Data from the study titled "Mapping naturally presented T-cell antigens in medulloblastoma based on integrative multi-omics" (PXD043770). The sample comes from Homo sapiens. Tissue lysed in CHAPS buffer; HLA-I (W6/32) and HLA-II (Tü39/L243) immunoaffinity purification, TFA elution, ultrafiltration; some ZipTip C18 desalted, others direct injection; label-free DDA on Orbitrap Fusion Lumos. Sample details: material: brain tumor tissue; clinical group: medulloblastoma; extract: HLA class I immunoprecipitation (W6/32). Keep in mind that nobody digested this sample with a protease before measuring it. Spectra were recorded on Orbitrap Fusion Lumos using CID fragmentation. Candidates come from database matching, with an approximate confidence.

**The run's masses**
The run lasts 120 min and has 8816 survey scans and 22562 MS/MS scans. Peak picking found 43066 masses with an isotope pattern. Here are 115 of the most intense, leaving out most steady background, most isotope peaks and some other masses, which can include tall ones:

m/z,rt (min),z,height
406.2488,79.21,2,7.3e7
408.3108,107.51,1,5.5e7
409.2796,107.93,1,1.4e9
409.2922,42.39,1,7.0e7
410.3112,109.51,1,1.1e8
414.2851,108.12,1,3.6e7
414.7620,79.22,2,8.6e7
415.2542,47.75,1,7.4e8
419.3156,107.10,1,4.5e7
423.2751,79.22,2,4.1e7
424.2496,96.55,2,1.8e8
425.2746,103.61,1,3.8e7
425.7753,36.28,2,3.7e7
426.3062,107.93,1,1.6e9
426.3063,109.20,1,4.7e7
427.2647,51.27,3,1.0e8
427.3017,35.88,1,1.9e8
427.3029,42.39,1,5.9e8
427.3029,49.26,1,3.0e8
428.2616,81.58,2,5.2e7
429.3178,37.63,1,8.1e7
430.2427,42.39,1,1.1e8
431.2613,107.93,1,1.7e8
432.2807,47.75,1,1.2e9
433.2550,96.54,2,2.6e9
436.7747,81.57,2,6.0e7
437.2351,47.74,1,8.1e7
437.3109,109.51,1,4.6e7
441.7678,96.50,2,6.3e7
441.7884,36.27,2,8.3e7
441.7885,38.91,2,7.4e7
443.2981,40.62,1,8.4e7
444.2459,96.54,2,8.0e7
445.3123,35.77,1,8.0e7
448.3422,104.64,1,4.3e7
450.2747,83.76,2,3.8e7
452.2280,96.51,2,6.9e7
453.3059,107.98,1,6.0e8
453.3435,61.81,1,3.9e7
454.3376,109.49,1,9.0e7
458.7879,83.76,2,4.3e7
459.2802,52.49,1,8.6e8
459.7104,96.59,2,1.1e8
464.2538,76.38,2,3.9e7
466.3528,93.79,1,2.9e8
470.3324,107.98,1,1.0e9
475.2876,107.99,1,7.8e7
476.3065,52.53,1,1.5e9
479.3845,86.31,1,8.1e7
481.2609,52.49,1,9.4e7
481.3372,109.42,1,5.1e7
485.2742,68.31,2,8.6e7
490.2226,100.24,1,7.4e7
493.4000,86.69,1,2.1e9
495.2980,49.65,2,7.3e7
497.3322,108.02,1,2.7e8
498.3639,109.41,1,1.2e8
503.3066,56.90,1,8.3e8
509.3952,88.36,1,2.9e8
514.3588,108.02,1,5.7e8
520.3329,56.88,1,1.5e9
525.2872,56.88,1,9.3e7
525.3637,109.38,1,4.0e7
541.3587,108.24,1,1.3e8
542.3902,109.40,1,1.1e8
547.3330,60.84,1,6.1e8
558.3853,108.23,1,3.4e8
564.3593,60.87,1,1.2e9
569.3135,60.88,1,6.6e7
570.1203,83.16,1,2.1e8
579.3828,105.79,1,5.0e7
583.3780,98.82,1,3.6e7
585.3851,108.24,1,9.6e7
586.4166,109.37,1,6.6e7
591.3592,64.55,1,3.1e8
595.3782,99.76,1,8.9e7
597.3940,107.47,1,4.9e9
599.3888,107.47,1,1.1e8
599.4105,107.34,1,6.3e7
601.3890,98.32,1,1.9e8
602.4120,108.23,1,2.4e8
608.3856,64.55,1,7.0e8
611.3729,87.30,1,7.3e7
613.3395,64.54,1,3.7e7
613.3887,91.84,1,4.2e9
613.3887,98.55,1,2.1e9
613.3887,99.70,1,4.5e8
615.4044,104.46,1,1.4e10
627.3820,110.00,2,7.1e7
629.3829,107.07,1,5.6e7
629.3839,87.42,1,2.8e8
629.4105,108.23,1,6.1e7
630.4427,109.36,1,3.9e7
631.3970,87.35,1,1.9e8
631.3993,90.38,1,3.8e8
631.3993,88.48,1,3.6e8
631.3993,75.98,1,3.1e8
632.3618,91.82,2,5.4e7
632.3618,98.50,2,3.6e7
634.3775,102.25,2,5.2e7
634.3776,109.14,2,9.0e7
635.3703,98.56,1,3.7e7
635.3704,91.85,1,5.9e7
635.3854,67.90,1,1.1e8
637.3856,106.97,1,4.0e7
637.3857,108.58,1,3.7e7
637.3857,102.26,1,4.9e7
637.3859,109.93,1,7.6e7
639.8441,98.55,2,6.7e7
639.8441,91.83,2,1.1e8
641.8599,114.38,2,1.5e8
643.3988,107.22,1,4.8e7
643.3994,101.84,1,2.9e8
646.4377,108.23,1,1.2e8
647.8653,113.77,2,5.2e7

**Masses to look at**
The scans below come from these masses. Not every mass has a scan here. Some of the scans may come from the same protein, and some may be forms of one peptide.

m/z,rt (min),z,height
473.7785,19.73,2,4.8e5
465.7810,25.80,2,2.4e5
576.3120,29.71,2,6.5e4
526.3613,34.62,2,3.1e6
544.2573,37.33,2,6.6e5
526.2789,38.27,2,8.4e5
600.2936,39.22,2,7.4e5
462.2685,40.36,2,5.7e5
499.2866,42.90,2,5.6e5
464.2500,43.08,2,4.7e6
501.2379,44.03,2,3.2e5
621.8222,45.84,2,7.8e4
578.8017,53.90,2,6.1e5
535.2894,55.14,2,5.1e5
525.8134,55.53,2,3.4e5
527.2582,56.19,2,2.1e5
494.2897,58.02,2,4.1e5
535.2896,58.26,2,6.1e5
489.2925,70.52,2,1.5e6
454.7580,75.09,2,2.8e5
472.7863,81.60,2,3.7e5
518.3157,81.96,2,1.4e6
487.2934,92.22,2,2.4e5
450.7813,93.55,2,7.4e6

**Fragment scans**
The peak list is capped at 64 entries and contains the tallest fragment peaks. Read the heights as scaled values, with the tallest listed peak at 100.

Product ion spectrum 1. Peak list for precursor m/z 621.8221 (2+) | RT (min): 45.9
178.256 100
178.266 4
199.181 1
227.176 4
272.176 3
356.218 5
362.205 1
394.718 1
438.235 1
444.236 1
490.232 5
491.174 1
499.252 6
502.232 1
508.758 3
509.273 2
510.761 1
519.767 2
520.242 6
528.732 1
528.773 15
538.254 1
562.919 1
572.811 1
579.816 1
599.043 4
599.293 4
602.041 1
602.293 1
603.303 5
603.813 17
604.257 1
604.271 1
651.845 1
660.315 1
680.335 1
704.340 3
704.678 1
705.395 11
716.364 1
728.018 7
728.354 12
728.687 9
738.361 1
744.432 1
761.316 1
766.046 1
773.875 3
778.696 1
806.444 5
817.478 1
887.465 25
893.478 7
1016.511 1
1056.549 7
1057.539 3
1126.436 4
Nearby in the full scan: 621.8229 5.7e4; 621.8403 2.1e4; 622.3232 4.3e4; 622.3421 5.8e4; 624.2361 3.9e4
Peptide matches:
1. SVYSTPVFSQK 0.99
From: Gamma-aminobutyric acid receptor subunit gamma-2 (GABRG2, P18507)
Matched peaks: [(362.205, "y3+"), (394.718, "y7-H2O++"), (438.235, "y8-H2O++"), (509.273, "y4+"), (519.767, "y9-H2O++"), (520.242, "b5-H2O+"), (528.773, "y9++"), (538.254, "b5+"), (705.395, "y6+"), (716.364, "b7-H2O+"), (806.444, "y7+"), (893.478, "y8+"), (1056.549, "y9+")]

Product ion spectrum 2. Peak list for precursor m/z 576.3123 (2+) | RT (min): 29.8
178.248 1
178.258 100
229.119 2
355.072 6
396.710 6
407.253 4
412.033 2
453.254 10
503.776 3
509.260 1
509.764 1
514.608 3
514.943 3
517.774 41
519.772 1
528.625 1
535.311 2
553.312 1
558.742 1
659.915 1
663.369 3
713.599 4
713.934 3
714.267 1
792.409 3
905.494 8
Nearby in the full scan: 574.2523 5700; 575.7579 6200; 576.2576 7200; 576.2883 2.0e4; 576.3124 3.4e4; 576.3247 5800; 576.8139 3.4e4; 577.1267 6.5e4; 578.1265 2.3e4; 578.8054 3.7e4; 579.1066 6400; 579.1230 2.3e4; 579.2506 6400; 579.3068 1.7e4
Peptide matches:
1. RIHQQELEV 0.99
From: Utrophin (UTRN, P46939)
Matched peaks: [(229.119, "y2-H2O+"), (396.710, "b6++"), (407.253, "b3+"), (453.254, "b7++"), (509.260, "b8-NH3++"), (509.764, "b8-NH3++ isotope"), (517.774, "b8++"), (535.311, "b4+"), (663.369, "b5+"), (792.409, "b6+"), (905.494, "b7+")]

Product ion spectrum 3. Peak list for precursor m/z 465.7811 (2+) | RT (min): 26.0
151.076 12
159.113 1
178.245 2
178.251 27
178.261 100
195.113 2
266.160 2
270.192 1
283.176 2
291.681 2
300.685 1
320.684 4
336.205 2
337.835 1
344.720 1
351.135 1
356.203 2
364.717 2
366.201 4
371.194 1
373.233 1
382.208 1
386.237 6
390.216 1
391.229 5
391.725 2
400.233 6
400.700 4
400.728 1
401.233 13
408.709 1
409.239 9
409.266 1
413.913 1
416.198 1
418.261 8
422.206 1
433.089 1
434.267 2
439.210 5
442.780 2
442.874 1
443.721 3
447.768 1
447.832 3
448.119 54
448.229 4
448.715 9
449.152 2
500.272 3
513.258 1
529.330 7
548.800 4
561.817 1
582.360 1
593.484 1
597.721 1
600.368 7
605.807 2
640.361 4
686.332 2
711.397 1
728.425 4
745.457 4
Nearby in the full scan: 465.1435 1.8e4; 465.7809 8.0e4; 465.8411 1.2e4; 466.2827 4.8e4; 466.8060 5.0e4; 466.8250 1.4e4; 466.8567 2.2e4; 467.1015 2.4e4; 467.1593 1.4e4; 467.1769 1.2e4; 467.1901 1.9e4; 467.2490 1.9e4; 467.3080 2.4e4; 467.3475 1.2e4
Peptide matches:
1. RIMKAQAL 0.95
From: Heat shock protein HSP 90-beta (HSP90AB1, P08238) (or a close relative)
Matched peaks: [(270.192, "b2+"), (291.681, "b5-H2O++"), (300.685, "b5++"), (356.203, "b6-NH3++"), (364.717, "b6++"), (373.233, "a3+"), (391.229, "b7-H2O++"), (391.725, "b7-NH3++"), (400.233, "b7++"), (401.233, "b3+"), (529.330, "b4+"), (582.360, "b5-H2O+"), (600.368, "b5+"), (711.397, "b6-NH3+"), (728.425, "b6+")]

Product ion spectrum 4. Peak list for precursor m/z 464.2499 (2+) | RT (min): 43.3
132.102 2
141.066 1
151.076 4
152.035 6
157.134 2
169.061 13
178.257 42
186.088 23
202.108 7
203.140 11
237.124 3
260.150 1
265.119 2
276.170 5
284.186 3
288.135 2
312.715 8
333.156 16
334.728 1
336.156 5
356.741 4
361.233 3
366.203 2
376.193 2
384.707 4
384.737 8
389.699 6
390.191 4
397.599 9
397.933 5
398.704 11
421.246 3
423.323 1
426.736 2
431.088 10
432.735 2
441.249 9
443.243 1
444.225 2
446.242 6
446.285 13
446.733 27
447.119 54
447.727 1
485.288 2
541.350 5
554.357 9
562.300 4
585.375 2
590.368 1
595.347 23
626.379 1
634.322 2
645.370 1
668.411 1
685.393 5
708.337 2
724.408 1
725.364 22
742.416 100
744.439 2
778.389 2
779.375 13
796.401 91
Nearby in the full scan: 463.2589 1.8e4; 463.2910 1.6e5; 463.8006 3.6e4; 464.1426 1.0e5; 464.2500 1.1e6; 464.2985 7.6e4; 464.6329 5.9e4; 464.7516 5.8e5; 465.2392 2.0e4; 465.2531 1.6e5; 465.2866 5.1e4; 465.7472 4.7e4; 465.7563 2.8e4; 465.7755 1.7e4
Peptide matches:
1. GQFKTYAI 0.99
From: Small ribosomal subunit protein eS21 (RPS21, P63220)
Matched peaks: [(132.102, "y1+"), (169.061, "b2-NH3+"), (186.088, "b2+"), (203.140, "y2+"), (237.124, "internal TY-CO"), (265.119, "internal TY"), (276.170, "internal FK"), (333.156, "b3+"), (336.156, "internal TYA"), (366.203, "y3+"), (389.699, "b7-H2O++"), (390.191, "b7-NH3++"), (398.704, "b7++"), (426.736, "y7-H2O++"), (443.243, "b4-H2O+"), (444.225, "b4-NH3+"), (562.300, "b5+"), (595.347, "y5+"), (708.337, "b6-NH3+"), (724.408, "y6-H2O+"), (725.364, "b6+"), (742.416, "y6+"), (778.389, "b7-H2O+"), (779.375, "b7-NH3+"), (796.401, "b7+")]

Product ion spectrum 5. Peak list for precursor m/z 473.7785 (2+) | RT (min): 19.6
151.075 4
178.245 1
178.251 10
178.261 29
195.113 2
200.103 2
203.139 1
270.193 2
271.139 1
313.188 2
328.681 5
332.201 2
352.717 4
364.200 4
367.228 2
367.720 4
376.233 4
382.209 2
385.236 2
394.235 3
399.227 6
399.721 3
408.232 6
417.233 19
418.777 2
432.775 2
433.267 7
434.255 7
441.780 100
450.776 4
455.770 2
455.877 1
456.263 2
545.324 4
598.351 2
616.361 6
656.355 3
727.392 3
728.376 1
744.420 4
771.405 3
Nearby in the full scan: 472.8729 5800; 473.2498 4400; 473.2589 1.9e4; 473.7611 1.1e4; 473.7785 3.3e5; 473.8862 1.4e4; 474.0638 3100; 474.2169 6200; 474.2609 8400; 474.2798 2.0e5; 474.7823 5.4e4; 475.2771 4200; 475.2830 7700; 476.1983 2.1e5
Compared with scan 3, this peptide measures about 15.99 Da heavier. The peaks in common include scan 3's b2+. Shifted by that mass, divided by the ion's charge: that scan's b3+ to 417.233, b4+ to 545.324, b5+ to 616.361, b6+ to 744.420, b7++ to 408.232.
Peptide matches:
1. RIM[+15.9949]KAQAL 0.99
From: Heat shock protein HSP 90-beta (HSP90AB1, P08238) (or a close relative)
Matched peaks: [(203.139, "y2+"), (270.193, "b2+"), (271.139, "internal AQA"), (313.188, "y3-H2O+"), (364.200, "b6-NH3++"), (399.227, "b7-H2O++"), (399.721, "b7-NH3++"), (408.232, "b7++"), (417.233, "b3+"), (441.780, "p-CH4SO++"), (545.324, "b4+"), (598.351, "b5-H2O+"), (616.361, "b5+"), (727.392, "b6-NH3+"), (744.420, "b6+")]

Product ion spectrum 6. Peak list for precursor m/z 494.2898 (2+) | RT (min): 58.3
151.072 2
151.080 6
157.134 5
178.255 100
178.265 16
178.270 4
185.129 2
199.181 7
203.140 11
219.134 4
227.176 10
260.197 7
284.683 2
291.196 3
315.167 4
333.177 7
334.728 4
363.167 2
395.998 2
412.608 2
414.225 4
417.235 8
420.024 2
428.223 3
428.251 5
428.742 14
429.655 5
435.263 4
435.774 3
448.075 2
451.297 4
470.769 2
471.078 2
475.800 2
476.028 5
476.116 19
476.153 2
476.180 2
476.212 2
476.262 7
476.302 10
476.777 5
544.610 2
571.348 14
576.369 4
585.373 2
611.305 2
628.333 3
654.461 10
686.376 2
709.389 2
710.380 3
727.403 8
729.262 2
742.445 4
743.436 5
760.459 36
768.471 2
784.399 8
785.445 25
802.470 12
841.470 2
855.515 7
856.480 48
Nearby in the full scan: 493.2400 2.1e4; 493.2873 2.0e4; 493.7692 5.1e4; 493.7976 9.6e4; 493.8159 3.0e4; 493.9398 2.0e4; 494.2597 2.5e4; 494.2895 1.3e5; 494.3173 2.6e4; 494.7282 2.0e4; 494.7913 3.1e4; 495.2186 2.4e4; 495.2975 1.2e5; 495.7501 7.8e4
Peptide matches:
1. SLKLEDVAL 0.60
2. another sequence or form 0.40
From: PDZ domain-containing protein 8 (PDZD8, Q8NEN9), if the peptide is right
Matched peaks: [(185.129, "y2-H2O+"), (203.140, "y2+"), (417.235, "y4+"), (428.742, "b8++"), (571.348, "b5+"), (686.376, "b6+"), (785.445, "b7+"), (856.480, "b8+")]

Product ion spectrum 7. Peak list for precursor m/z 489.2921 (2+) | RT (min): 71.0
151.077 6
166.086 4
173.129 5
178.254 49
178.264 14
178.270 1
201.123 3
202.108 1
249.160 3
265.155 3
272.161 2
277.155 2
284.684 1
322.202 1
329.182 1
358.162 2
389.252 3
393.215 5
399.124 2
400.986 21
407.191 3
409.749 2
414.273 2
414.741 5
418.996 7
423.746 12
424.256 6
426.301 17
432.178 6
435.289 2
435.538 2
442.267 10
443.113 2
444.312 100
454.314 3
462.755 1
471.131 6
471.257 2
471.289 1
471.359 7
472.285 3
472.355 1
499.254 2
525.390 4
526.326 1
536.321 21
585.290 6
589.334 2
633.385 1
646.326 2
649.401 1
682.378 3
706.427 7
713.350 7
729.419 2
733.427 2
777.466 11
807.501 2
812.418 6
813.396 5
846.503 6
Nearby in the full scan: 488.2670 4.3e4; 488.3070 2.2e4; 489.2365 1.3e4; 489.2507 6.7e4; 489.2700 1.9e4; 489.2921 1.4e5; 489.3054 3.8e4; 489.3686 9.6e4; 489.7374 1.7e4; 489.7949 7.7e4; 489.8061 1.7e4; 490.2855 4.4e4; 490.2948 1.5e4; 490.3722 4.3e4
Peptide matches:
1. SLAGIFTRL 0.99
From: VPS35 endosomal protein-sorting factor-like (VPS35L, Q7Z3J2)
Matched peaks: [(173.129, "a2+"), (201.123, "b2+"), (272.161, "b3+"), (329.182, "b4+"), (389.252, "y3+"), (414.273, "a5+"), (414.741, "b8-H2O++"), (423.746, "b8++"), (424.256, "b5-H2O+"), (442.267, "b5+"), (536.321, "y4+"), (589.334, "b6+"), (649.401, "y5+"), (706.427, "y6+"), (777.466, "y7+")]
Probably mixed in: DEIQVQVF [z=2] - y1+ 166.086, y2+ 265.155, b3+ 358.162, y3+ 393.215, b5+ 585.290, b6+ 713.350, y6+ 733.427, b7+ 812.418

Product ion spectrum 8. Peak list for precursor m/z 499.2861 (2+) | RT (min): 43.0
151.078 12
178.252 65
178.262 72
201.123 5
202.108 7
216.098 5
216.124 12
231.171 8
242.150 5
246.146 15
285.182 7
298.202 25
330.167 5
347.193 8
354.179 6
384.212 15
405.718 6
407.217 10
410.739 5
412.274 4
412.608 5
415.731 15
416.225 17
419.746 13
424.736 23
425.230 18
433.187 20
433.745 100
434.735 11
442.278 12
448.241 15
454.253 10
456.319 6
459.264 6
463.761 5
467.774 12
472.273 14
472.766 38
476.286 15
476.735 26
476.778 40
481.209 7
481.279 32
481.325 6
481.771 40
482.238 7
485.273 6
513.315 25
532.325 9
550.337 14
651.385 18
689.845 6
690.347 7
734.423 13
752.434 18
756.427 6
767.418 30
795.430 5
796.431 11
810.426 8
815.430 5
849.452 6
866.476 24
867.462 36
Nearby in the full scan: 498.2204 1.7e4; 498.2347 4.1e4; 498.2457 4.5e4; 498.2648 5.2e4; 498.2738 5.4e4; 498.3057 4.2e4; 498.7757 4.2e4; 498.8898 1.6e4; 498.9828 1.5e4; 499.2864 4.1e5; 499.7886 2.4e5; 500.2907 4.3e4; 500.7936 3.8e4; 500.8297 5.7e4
Peptide matches:
1. ILHSVTTNL 0.99
From: Protein NEDD1 (NEDD1, Q8NHV4)
Matched peaks: [(246.146, "y2+"), (330.167, "y3-NH3+"), (347.193, "y3+"), (424.736, "b8-H2O++"), (425.230, "b8-NH3++"), (433.745, "b8++"), (448.241, "y4+"), (532.325, "b5-H2O+"), (550.337, "b5+"), (651.385, "b6+"), (734.423, "b7-H2O+"), (752.434, "b7+"), (849.452, "b8-NH3+"), (866.476, "b8+"), (867.462, "y8-NH3+")]

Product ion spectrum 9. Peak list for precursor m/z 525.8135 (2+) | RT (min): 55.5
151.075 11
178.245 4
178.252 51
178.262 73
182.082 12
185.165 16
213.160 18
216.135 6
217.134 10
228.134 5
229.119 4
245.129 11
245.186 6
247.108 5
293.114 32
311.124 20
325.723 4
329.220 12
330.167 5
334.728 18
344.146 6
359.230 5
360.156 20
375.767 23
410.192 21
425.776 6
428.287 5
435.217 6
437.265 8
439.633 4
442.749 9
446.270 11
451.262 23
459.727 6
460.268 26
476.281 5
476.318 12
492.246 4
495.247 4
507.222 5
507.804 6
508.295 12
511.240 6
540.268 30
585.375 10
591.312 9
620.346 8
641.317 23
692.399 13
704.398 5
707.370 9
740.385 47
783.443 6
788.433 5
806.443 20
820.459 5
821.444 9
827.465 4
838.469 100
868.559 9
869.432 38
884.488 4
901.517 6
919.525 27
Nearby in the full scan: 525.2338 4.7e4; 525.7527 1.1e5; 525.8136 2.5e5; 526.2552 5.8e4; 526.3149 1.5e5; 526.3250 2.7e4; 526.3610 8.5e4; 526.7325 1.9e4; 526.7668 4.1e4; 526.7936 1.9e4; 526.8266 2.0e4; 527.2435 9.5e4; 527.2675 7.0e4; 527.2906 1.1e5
Peptide matches:
1. VLSKYTNLL 0.99
From: Oxysterol-binding protein-related protein 10 (OSBPL10, Q9BXB5)
Matched peaks: [(185.165, "a2+"), (213.160, "b2+"), (245.186, "y2+"), (329.220, "internal LSK"), (359.230, "y3+"), (428.287, "b4+"), (451.262, "b8-H2O++"), (476.281, "y8++"), (492.246, "internal YTNL"), (692.399, "b6+"), (788.433, "b7-H2O+"), (806.443, "b7+"), (820.459, "y7-H2O+"), (821.444, "y7-NH3+"), (838.469, "y7+"), (901.517, "b8-H2O+"), (919.525, "b8+")]
Probably mixed in: VEDPVTVEY [z=2] - y1+ 182.082, b2+ 229.119, y2+ 311.124, b3+ 344.146, y3+ 410.192, y4+ 511.240, b5+ 540.268, b6+ 641.317, b7+ 740.385, b8+ 869.432

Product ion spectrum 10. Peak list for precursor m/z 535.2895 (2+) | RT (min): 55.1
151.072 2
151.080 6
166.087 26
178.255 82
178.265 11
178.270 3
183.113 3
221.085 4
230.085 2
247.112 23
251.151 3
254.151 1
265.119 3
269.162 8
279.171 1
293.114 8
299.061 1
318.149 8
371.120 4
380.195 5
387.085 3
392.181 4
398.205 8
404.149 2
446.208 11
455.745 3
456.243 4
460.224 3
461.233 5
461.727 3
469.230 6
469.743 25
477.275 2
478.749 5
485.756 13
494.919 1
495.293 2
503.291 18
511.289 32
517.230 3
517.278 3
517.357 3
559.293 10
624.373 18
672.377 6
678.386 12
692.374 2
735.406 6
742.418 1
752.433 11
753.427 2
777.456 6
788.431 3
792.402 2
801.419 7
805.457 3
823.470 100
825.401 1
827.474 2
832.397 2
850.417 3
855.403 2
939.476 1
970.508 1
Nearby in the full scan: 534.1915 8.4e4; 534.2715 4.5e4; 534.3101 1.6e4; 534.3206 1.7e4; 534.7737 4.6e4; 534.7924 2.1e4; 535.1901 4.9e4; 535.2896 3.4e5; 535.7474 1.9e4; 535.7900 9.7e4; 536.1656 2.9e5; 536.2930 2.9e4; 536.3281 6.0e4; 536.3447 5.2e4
Peptide matches:
1. VM[+15.9949]AQILEHL 0.99
From: VPS35 endosomal protein-sorting factor-like (VPS35L, Q7Z3J2)
Matched peaks: [(183.113, "b2-CH4SO+"), (247.112, "b2+"), (251.151, "y2-H2O+"), (254.151, "b3-CH4SO+"), (269.162, "y2+"), (318.149, "b3+"), (380.195, "y3-H2O+"), (398.205, "y3+"), (446.208, "b4+"), (460.224, "internal M[+15.9949]AQI"), (461.233, "b8-NH3++"), (469.743, "b8++"), (485.756, "y8++"), (495.293, "b5-CH4SO+"), (503.291, "p-CH4SO++"), (511.289, "y4+"), (559.293, "b5+"), (624.373, "y5+"), (672.377, "b6+"), (735.406, "y6-NH3+"), (752.433, "y6+"), (801.419, "b7+"), (805.457, "y7-H2O+"), (823.470, "y7+"), (970.508, "y8+")]

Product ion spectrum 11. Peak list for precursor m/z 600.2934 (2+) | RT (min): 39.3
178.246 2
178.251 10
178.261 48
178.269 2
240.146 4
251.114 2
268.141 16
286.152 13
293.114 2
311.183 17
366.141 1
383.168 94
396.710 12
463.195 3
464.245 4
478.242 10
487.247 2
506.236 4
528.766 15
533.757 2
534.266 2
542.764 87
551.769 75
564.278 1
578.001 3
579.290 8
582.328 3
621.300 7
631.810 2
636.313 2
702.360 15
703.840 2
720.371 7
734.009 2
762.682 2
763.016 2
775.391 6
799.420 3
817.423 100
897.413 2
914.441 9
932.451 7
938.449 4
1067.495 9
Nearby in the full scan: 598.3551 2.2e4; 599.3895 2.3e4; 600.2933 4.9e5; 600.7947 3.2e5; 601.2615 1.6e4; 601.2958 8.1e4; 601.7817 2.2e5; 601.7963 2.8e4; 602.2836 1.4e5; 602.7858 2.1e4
Peptide matches:
1. [-17.0265]-QRDPVGRYEP 0.99
From: Latent-transforming growth factor beta-binding protein 2 (LTBP2, Q14767)
Matched peaks: [(240.146, "a2+"), (251.114, "b2-NH3+"), (268.141, "b2+"), (293.114, "internal YE"), (366.141, "b3-NH3+"), (383.168, "b3+"), (396.710, "b7++"), (463.195, "b4-NH3+"), (478.242, "b8++"), (506.236, "internal GRYE"), (533.757, "b9-H2O++"), (542.764, "b9++"), (564.278, "y4+"), (579.290, "b5+"), (621.300, "y5+"), (636.313, "b6+"), (702.360, "y6-H2O+"), (720.371, "y6+"), (775.391, "b7-NH3+"), (799.420, "y7-H2O+"), (817.423, "y7+"), (914.441, "y8-H2O+"), (932.451, "y8+"), (938.449, "b8-NH3+"), (1067.495, "b9-NH3+")]

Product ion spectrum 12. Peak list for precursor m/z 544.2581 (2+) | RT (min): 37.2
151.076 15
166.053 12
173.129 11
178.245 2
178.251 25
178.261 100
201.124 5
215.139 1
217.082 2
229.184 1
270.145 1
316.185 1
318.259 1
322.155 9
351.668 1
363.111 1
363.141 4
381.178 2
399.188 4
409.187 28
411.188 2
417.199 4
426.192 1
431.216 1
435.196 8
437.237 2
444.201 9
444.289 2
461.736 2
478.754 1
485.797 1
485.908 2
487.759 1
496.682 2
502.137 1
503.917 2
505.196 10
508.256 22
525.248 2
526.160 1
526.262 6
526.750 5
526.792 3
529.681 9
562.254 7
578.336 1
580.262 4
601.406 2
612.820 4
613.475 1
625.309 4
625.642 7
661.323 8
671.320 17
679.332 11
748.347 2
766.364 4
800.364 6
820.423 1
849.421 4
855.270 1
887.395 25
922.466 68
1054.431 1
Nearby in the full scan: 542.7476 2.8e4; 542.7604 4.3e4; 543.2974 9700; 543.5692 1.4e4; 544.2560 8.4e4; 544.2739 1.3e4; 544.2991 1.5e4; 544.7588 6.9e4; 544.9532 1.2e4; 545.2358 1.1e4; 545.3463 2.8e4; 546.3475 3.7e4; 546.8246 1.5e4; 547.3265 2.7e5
Peptide matches:
1. SLSEYVSRM[+15.9949] 0.99
From: Heat shock protein HSP 90-beta (HSP90AB1, P08238)
Matched peaks: [(166.053, "y1+"), (173.129, "a2+"), (201.124, "b2+"), (217.082, "internal SE"), (270.145, "b3-H2O+"), (322.155, "y2+"), (399.188, "b4-H2O+"), (409.187, "y3+"), (417.199, "b4+"), (435.196, "y7-H2O++"), (444.201, "y7++"), (461.736, "b8++"), (508.256, "y4+"), (562.254, "b5-H2O+"), (580.262, "b5+"), (661.323, "b6-H2O+"), (671.320, "y5+"), (679.332, "b6+"), (748.347, "b7-H2O+"), (766.364, "b7+"), (800.364, "y6+"), (887.395, "y7+"), (922.466, "b8+")]

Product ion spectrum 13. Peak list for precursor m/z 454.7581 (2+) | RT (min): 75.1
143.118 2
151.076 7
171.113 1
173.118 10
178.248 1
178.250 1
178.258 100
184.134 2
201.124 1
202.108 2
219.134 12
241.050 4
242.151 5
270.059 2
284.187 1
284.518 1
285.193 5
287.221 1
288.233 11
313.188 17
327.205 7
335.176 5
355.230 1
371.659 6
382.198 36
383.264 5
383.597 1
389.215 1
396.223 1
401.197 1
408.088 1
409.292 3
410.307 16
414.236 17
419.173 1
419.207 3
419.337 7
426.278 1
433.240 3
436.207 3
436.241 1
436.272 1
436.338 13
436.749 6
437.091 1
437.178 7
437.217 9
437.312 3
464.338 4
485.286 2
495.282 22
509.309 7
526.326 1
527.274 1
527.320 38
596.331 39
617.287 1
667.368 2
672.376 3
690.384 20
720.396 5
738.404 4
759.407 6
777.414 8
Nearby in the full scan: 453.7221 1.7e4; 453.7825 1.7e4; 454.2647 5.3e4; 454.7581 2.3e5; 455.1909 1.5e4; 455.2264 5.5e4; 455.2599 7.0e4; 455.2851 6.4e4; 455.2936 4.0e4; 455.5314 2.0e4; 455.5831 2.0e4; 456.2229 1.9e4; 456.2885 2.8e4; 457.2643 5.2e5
Peptide matches:
1. GLAATLYSL 0.99
From: Hydroxymethylglutaryl-CoA synthase, cytoplasmic (HMGCS1, Q01581)
Matched peaks: [(143.118, "a2+"), (171.113, "b2+"), (201.124, "y2-H2O+"), (219.134, "y2+"), (242.151, "b3+"), (285.193, "a4+"), (313.188, "b4+"), (382.198, "y3+"), (396.223, "b5-H2O+"), (414.236, "b5+"), (495.282, "y4+"), (509.309, "b6-H2O+"), (527.320, "b6+"), (596.331, "y5+"), (667.368, "y6+"), (672.376, "b7-H2O+"), (690.384, "b7+"), (720.396, "y7-H2O+"), (738.404, "y7+"), (759.407, "b8-H2O+"), (777.414, "b8+")]

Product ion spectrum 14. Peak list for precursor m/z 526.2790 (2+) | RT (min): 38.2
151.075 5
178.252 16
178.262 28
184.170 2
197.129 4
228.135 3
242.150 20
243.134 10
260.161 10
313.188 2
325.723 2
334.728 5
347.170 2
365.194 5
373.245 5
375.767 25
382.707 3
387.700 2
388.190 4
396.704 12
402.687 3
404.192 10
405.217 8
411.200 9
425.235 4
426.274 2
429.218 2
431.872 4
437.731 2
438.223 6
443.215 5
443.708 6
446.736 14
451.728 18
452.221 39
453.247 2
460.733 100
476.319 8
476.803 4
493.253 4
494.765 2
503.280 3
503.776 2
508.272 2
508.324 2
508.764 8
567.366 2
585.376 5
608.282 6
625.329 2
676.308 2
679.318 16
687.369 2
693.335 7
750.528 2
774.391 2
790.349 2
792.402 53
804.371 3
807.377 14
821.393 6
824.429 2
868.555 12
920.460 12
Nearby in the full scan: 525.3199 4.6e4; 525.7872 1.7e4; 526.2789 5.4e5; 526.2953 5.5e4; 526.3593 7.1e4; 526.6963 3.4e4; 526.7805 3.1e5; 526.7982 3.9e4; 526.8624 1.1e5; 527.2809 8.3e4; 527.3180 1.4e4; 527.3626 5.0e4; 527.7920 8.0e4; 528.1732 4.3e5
Peptide matches:
1. VQHQDALQI 0.99
From: Importin subunit beta-1 (KPNB1, Q14974)
Matched peaks: [(228.135, "b2+"), (242.150, "y2-H2O+"), (243.134, "y2-NH3+"), (260.161, "y2+"), (313.188, "internal ALQ"), (365.194, "b3+"), (373.245, "y3+"), (387.700, "b7-H2O++"), (388.190, "b7-NH3++"), (396.704, "b7++"), (426.274, "y4-H2O+"), (451.728, "b8-H2O++"), (452.221, "b8-NH3++"), (460.733, "b8++"), (493.253, "b4+"), (608.282, "b5+"), (679.318, "b6+"), (687.369, "y6+"), (774.391, "b7-H2O+"), (792.402, "b7+"), (824.429, "y7+"), (920.460, "b8+")]

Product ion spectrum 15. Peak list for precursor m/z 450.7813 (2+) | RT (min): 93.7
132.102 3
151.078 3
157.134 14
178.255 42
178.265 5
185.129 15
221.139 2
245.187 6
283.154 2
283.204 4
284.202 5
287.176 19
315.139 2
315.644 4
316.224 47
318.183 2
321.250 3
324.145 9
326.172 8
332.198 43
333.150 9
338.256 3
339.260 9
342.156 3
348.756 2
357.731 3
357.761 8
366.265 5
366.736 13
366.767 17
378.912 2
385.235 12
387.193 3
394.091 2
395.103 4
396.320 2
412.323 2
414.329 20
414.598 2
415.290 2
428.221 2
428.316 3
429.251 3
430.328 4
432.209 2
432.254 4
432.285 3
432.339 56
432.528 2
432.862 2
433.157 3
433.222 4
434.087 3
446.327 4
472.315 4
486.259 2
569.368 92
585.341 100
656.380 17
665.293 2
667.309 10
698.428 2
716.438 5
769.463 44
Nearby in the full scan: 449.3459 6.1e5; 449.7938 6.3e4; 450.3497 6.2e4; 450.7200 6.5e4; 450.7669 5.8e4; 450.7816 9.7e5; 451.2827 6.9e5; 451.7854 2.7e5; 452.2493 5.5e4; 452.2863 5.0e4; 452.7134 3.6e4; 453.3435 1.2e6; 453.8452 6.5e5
Peptide matches:
1. ALFPGVALL 0.99
From: Protein disulfide-isomerase A3 (PDIA3, P30101)
Matched peaks: [(132.102, "y1+"), (157.134, "a2+"), (185.129, "b2+"), (245.187, "y2+"), (316.224, "y3+"), (332.198, "b3+"), (415.290, "y4+"), (429.251, "b4+"), (472.315, "y5+"), (569.368, "y6+"), (585.341, "b6+"), (656.380, "b7+"), (716.438, "y7+"), (769.463, "b8+")]

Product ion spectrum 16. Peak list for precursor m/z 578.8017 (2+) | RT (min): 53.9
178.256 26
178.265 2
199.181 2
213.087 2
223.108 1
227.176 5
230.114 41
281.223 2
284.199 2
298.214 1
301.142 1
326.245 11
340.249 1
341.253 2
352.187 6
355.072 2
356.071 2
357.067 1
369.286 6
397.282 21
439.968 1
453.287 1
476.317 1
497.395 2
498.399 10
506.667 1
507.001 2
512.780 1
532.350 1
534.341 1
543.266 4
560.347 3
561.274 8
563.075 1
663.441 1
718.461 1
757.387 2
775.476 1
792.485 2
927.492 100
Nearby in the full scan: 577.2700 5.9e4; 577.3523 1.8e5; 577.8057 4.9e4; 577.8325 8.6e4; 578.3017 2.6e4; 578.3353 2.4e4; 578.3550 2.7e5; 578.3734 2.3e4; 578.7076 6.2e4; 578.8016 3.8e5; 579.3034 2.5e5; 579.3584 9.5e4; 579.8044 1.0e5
Peptide matches:
1. [+42.0106]-ALADSTRGLPN 0.90
From: BTB/POZ domain-containing protein KCTD12 (KCTD12, Q96CX2)
Matched peaks: [(213.087, "y2-NH3+"), (230.114, "y2+"), (512.780, "b10++"), (757.387, "b7+"), (927.492, "b9+")]

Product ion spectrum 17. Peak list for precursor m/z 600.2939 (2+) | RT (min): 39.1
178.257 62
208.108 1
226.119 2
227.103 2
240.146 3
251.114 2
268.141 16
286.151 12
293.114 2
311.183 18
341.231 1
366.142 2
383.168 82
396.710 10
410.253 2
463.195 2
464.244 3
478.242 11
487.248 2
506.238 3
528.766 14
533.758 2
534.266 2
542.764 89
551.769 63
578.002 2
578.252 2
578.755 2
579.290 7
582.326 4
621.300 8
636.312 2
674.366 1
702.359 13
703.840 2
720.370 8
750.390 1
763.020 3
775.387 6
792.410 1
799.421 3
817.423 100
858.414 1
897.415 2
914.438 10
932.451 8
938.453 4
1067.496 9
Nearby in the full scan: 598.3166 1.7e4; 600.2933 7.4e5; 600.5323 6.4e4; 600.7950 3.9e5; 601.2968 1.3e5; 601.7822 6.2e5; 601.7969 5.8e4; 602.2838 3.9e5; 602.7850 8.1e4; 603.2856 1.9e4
The same precursor as scan 11 and at about the same time. The peaks in common include scan 11's b6+, b7++, b8++, b9++, y5+, y6+, y7+ and y8+.
Peptide matches:
1. [-17.0265]-QRDPVGRYEP 0.99
From: Latent-transforming growth factor beta-binding protein 2 (LTBP2, Q14767)
Matched peaks: [(227.103, "y2-H2O+"), (240.146, "a2+"), (251.114, "b2-NH3+"), (268.141, "b2+"), (293.114, "internal YE"), (366.142, "b3-NH3+"), (383.168, "b3+"), (396.710, "b7++"), (410.253, "internal PVGR"), (463.195, "b4-NH3+"), (478.242, "b8++"), (506.238, "internal GRYE"), (533.758, "b9-H2O++"), (542.764, "b9++"), (579.290, "b5+"), (621.300, "y5+"), (636.312, "b6+"), (702.359, "y6-H2O+"), (720.370, "y6+"), (775.387, "b7-NH3+"), (792.410, "b7+"), (817.423, "y7+"), (914.438, "y8-H2O+"), (932.451, "y8+"), (938.453, "b8-NH3+"), (1067.496, "b9-NH3+")]

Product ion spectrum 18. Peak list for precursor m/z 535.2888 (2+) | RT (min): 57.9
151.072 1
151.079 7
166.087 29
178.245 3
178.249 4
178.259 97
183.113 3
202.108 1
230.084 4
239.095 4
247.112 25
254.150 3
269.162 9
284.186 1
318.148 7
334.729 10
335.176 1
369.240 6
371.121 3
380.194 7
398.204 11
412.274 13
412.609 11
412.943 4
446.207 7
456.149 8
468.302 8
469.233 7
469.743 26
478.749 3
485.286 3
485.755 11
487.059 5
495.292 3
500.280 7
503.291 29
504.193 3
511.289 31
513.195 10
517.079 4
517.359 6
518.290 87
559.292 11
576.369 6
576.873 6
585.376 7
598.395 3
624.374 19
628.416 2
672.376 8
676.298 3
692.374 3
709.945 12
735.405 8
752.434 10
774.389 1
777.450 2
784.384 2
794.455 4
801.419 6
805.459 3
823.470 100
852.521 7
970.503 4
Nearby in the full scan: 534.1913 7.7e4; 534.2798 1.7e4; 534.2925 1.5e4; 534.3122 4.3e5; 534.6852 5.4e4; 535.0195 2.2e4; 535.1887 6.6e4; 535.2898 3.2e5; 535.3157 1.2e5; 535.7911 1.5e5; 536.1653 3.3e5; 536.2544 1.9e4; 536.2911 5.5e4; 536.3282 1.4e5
Same precursor as scan 10, but 3 min later. Shared peaks include scan 10's y2+, y3+, y4+, y5+, y6+, y7+, y8+ and y8++.
Peptide matches:
1. VM[+15.9949]AQILEHL 0.99
From: VPS35 endosomal protein-sorting factor-like (VPS35L, Q7Z3J2)
Matched peaks: [(183.113, "b2-CH4SO+"), (247.112, "b2+"), (254.150, "b3-CH4SO+"), (269.162, "y2+"), (318.148, "b3+"), (380.194, "y3-H2O+"), (398.204, "y3+"), (446.207, "b4+"), (469.743, "b8++"), (485.755, "y8++"), (495.292, "b5-CH4SO+"), (503.291, "p-CH4SO++"), (511.289, "y4+"), (559.292, "b5+"), (624.374, "y5+"), (672.376, "b6+"), (735.405, "y6-NH3+"), (752.434, "y6+"), (801.419, "b7+"), (805.459, "y7-H2O+"), (823.470, "y7+"), (970.503, "y8+")]

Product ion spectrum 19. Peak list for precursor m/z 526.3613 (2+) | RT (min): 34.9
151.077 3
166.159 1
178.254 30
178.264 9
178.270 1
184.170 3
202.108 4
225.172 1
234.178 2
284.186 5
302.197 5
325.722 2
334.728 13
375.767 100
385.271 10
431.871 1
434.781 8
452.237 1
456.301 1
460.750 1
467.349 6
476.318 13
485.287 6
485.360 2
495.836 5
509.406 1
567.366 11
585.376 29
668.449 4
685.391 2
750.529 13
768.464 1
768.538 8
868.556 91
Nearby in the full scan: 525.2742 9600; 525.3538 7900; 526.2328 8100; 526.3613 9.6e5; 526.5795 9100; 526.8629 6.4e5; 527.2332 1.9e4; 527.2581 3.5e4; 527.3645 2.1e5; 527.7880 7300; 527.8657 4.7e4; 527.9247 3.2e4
Peptide matches: no confident match

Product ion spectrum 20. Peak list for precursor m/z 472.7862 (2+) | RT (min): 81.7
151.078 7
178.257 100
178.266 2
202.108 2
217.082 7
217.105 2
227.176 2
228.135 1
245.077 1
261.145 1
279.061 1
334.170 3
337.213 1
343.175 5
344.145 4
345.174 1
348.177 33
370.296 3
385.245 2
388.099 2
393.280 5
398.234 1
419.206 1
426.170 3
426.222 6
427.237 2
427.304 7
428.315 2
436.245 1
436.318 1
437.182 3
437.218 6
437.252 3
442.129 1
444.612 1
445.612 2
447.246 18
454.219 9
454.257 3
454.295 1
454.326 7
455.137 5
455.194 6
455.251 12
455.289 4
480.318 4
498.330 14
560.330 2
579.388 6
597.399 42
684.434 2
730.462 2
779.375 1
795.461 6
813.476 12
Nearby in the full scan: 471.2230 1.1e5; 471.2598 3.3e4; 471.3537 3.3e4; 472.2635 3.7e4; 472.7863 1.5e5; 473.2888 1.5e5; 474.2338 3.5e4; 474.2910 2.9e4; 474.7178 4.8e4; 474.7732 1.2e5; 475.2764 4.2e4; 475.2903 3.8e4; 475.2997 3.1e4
Peptide matches:
1. LLASIVSEL 0.99
From: E3 ubiquitin-protein ligase MYCBP2 (MYCBP2, O75592)
Matched peaks: [(227.176, "b2+"), (261.145, "y2+"), (348.177, "y3+"), (385.245, "b4+"), (447.246, "y4+"), (480.318, "b5-H2O+"), (498.330, "b5+"), (560.330, "y5+"), (579.388, "b6-H2O+"), (597.399, "b6+"), (684.434, "b7+"), (795.461, "b8-H2O+"), (813.476, "b8+")]

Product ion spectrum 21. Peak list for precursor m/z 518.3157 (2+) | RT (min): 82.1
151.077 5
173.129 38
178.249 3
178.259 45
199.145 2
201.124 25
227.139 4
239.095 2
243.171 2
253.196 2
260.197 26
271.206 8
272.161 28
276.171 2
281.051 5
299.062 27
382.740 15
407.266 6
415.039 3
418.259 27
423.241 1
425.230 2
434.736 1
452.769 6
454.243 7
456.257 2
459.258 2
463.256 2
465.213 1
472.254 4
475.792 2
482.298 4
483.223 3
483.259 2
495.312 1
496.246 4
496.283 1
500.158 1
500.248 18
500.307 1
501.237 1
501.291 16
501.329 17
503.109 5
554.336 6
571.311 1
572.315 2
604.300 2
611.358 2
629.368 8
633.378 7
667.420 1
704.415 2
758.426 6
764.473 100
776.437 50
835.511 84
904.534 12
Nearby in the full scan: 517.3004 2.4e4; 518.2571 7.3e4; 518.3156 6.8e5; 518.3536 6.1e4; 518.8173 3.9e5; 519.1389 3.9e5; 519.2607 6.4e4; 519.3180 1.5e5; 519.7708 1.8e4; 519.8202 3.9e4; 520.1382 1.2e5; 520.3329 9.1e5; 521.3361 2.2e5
Peptide matches:
1. SLAPLFFKL 0.99
From: AP-3 complex subunit delta-1 (AP3D1, O14617)
Matched peaks: [(173.129, "a2+"), (201.124, "b2+"), (243.171, "y2-NH3+"), (260.197, "y2+"), (272.161, "b3+"), (276.171, "internal FK"), (382.740, "y6++"), (407.266, "y3+"), (418.259, "y7++"), (423.241, "internal FFK"), (452.769, "b8++"), (482.298, "b5+"), (554.336, "y4+"), (611.358, "b6-H2O+"), (629.368, "b6+"), (633.378, "internal PLFFK"), (667.420, "y5+"), (758.426, "b7-H2O+"), (764.473, "y6+"), (776.437, "b7+"), (835.511, "y7+"), (904.534, "b8+")]

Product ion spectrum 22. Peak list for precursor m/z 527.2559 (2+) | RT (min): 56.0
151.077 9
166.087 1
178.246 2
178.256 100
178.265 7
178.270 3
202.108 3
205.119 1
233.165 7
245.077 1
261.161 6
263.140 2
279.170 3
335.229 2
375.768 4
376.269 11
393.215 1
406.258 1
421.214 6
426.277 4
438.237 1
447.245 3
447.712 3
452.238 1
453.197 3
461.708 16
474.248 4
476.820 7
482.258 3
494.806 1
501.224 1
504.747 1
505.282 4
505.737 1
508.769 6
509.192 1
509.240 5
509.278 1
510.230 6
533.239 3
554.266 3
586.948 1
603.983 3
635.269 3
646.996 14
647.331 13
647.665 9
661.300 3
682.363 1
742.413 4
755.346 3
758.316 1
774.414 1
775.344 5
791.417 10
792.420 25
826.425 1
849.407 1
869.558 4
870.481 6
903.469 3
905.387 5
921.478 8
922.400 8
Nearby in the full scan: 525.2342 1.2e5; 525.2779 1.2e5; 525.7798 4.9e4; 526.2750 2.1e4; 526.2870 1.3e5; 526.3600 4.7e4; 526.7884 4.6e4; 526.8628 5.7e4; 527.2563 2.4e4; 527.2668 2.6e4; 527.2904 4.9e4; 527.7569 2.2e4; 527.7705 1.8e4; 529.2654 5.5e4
Peptide matches:
1. ALNSM[+15.9949]QNFL 0.90
From: Protein phosphatase methylesterase 1 (PPME1, Q9Y570)
Matched peaks: [(261.161, "y2-H2O+"), (279.170, "y2+"), (393.215, "y3+"), (533.239, "b5+"), (661.300, "b6+"), (755.346, "y6+"), (758.316, "b7-NH3+"), (775.344, "b7+"), (905.387, "b8-NH3+"), (922.400, "b8+")]

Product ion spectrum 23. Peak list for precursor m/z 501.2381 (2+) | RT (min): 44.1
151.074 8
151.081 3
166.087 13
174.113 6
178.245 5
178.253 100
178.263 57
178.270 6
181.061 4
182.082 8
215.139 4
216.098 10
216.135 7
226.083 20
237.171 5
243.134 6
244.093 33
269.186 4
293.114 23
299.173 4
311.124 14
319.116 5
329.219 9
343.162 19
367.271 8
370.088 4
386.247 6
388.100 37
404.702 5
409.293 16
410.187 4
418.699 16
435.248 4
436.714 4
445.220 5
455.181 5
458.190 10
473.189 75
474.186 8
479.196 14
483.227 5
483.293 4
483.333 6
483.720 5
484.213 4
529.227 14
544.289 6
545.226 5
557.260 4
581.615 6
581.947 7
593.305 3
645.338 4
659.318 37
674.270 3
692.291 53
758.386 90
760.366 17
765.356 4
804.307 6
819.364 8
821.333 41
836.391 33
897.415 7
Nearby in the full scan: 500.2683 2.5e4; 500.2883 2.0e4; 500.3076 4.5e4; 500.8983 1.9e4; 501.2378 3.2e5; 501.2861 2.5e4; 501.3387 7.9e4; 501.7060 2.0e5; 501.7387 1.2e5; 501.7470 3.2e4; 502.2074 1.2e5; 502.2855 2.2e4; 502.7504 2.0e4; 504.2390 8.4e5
Peptide matches:
1. NEVDVHAAF 0.99
From: Ceruloplasmin (CP, P00450)
Matched peaks: [(166.087, "y1+"), (216.098, "a2+"), (226.083, "b2-H2O+"), (244.093, "b2+"), (343.162, "b3+"), (410.187, "b8-NH3++"), (418.699, "b8++"), (445.220, "y4+"), (458.190, "b4+"), (544.289, "y5+"), (557.260, "b5+"), (659.318, "y6+"), (758.386, "y7+"), (765.356, "b7+"), (819.364, "b8-NH3+"), (836.391, "b8+")]
Probably mixed in: NDVEAYEY [z=2] - y1+ 182.082, y2+ 311.124, y3+ 474.186, b5+ 529.227, y4+ 545.226, y5+ 674.270, b6+ 692.291, b7+ 821.333

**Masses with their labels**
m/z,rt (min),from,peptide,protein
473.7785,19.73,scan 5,RIM[+15.9949]KAQAL,HSP90AB1 (or a close relative)
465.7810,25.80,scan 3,RIMKAQAL,HSP90AB1 (or a close relative)
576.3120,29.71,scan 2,RIHQQELEV,UTRN
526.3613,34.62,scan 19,unknown,-
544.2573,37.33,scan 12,SLSEYVSRM[+15.9949],HSP90AB1
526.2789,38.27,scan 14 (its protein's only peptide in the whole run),VQHQDALQI,KPNB1 (rests on one peptide)
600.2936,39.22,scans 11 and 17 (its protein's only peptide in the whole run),[-17.0265]-QRDPVGRYEP,LTBP2 (rests on one peptide)
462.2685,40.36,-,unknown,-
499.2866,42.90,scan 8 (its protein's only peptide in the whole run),ILHSVTTNL,NEDD1 (rests on one peptide)
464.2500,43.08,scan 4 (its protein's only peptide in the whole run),GQFKTYAI,RPS21 (rests on one peptide)
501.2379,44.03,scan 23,NEVDVHAAF,CP
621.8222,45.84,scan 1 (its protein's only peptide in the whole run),SVYSTPVFSQK,GABRG2 (rests on one peptide)
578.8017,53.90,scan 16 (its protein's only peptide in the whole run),[+42.0106]-ALADSTRGLPN,KCTD12 (rests on one peptide)
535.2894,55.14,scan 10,VM[+15.9949]AQILEHL,VPS35L
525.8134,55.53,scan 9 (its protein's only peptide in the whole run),VLSKYTNLL,OSBPL10 (rests on one peptide)
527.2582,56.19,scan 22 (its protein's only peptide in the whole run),ALNSM[+15.9949]QNFL,PPME1 (rests on one peptide)
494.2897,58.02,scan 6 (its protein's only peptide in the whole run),SLKLEDVAL (uncertain),"PDZD8, if the peptide is right (rests on one peptide)"
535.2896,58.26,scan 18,VM[+15.9949]AQILEHL,VPS35L
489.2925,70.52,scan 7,SLAGIFTRL,VPS35L
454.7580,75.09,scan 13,GLAATLYSL,HMGCS1
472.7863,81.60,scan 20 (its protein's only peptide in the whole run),LLASIVSEL,MYCBP2 (rests on one peptide)
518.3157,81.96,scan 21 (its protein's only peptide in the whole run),SLAPLFFKL,AP3D1 (rests on one peptide)
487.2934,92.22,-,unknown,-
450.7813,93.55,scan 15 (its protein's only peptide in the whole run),ALFPGVALL,PDIA3 (rests on one peptide)

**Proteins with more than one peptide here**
- Scans 3, 5 and 12: 2 peptides of Heat shock protein HSP 90-beta (HSP90AB1, P08238). These scans cover residues 468-476 and 604-611 of its 724 residues. 1 of the peptides could also come from a close relative.
- Scans 7, 10 and 18: 2 peptides of VPS35 endosomal protein-sorting factor-like (VPS35L, Q7Z3J2). These scans cover residues 714-722 and 867-875 of its 963 residues.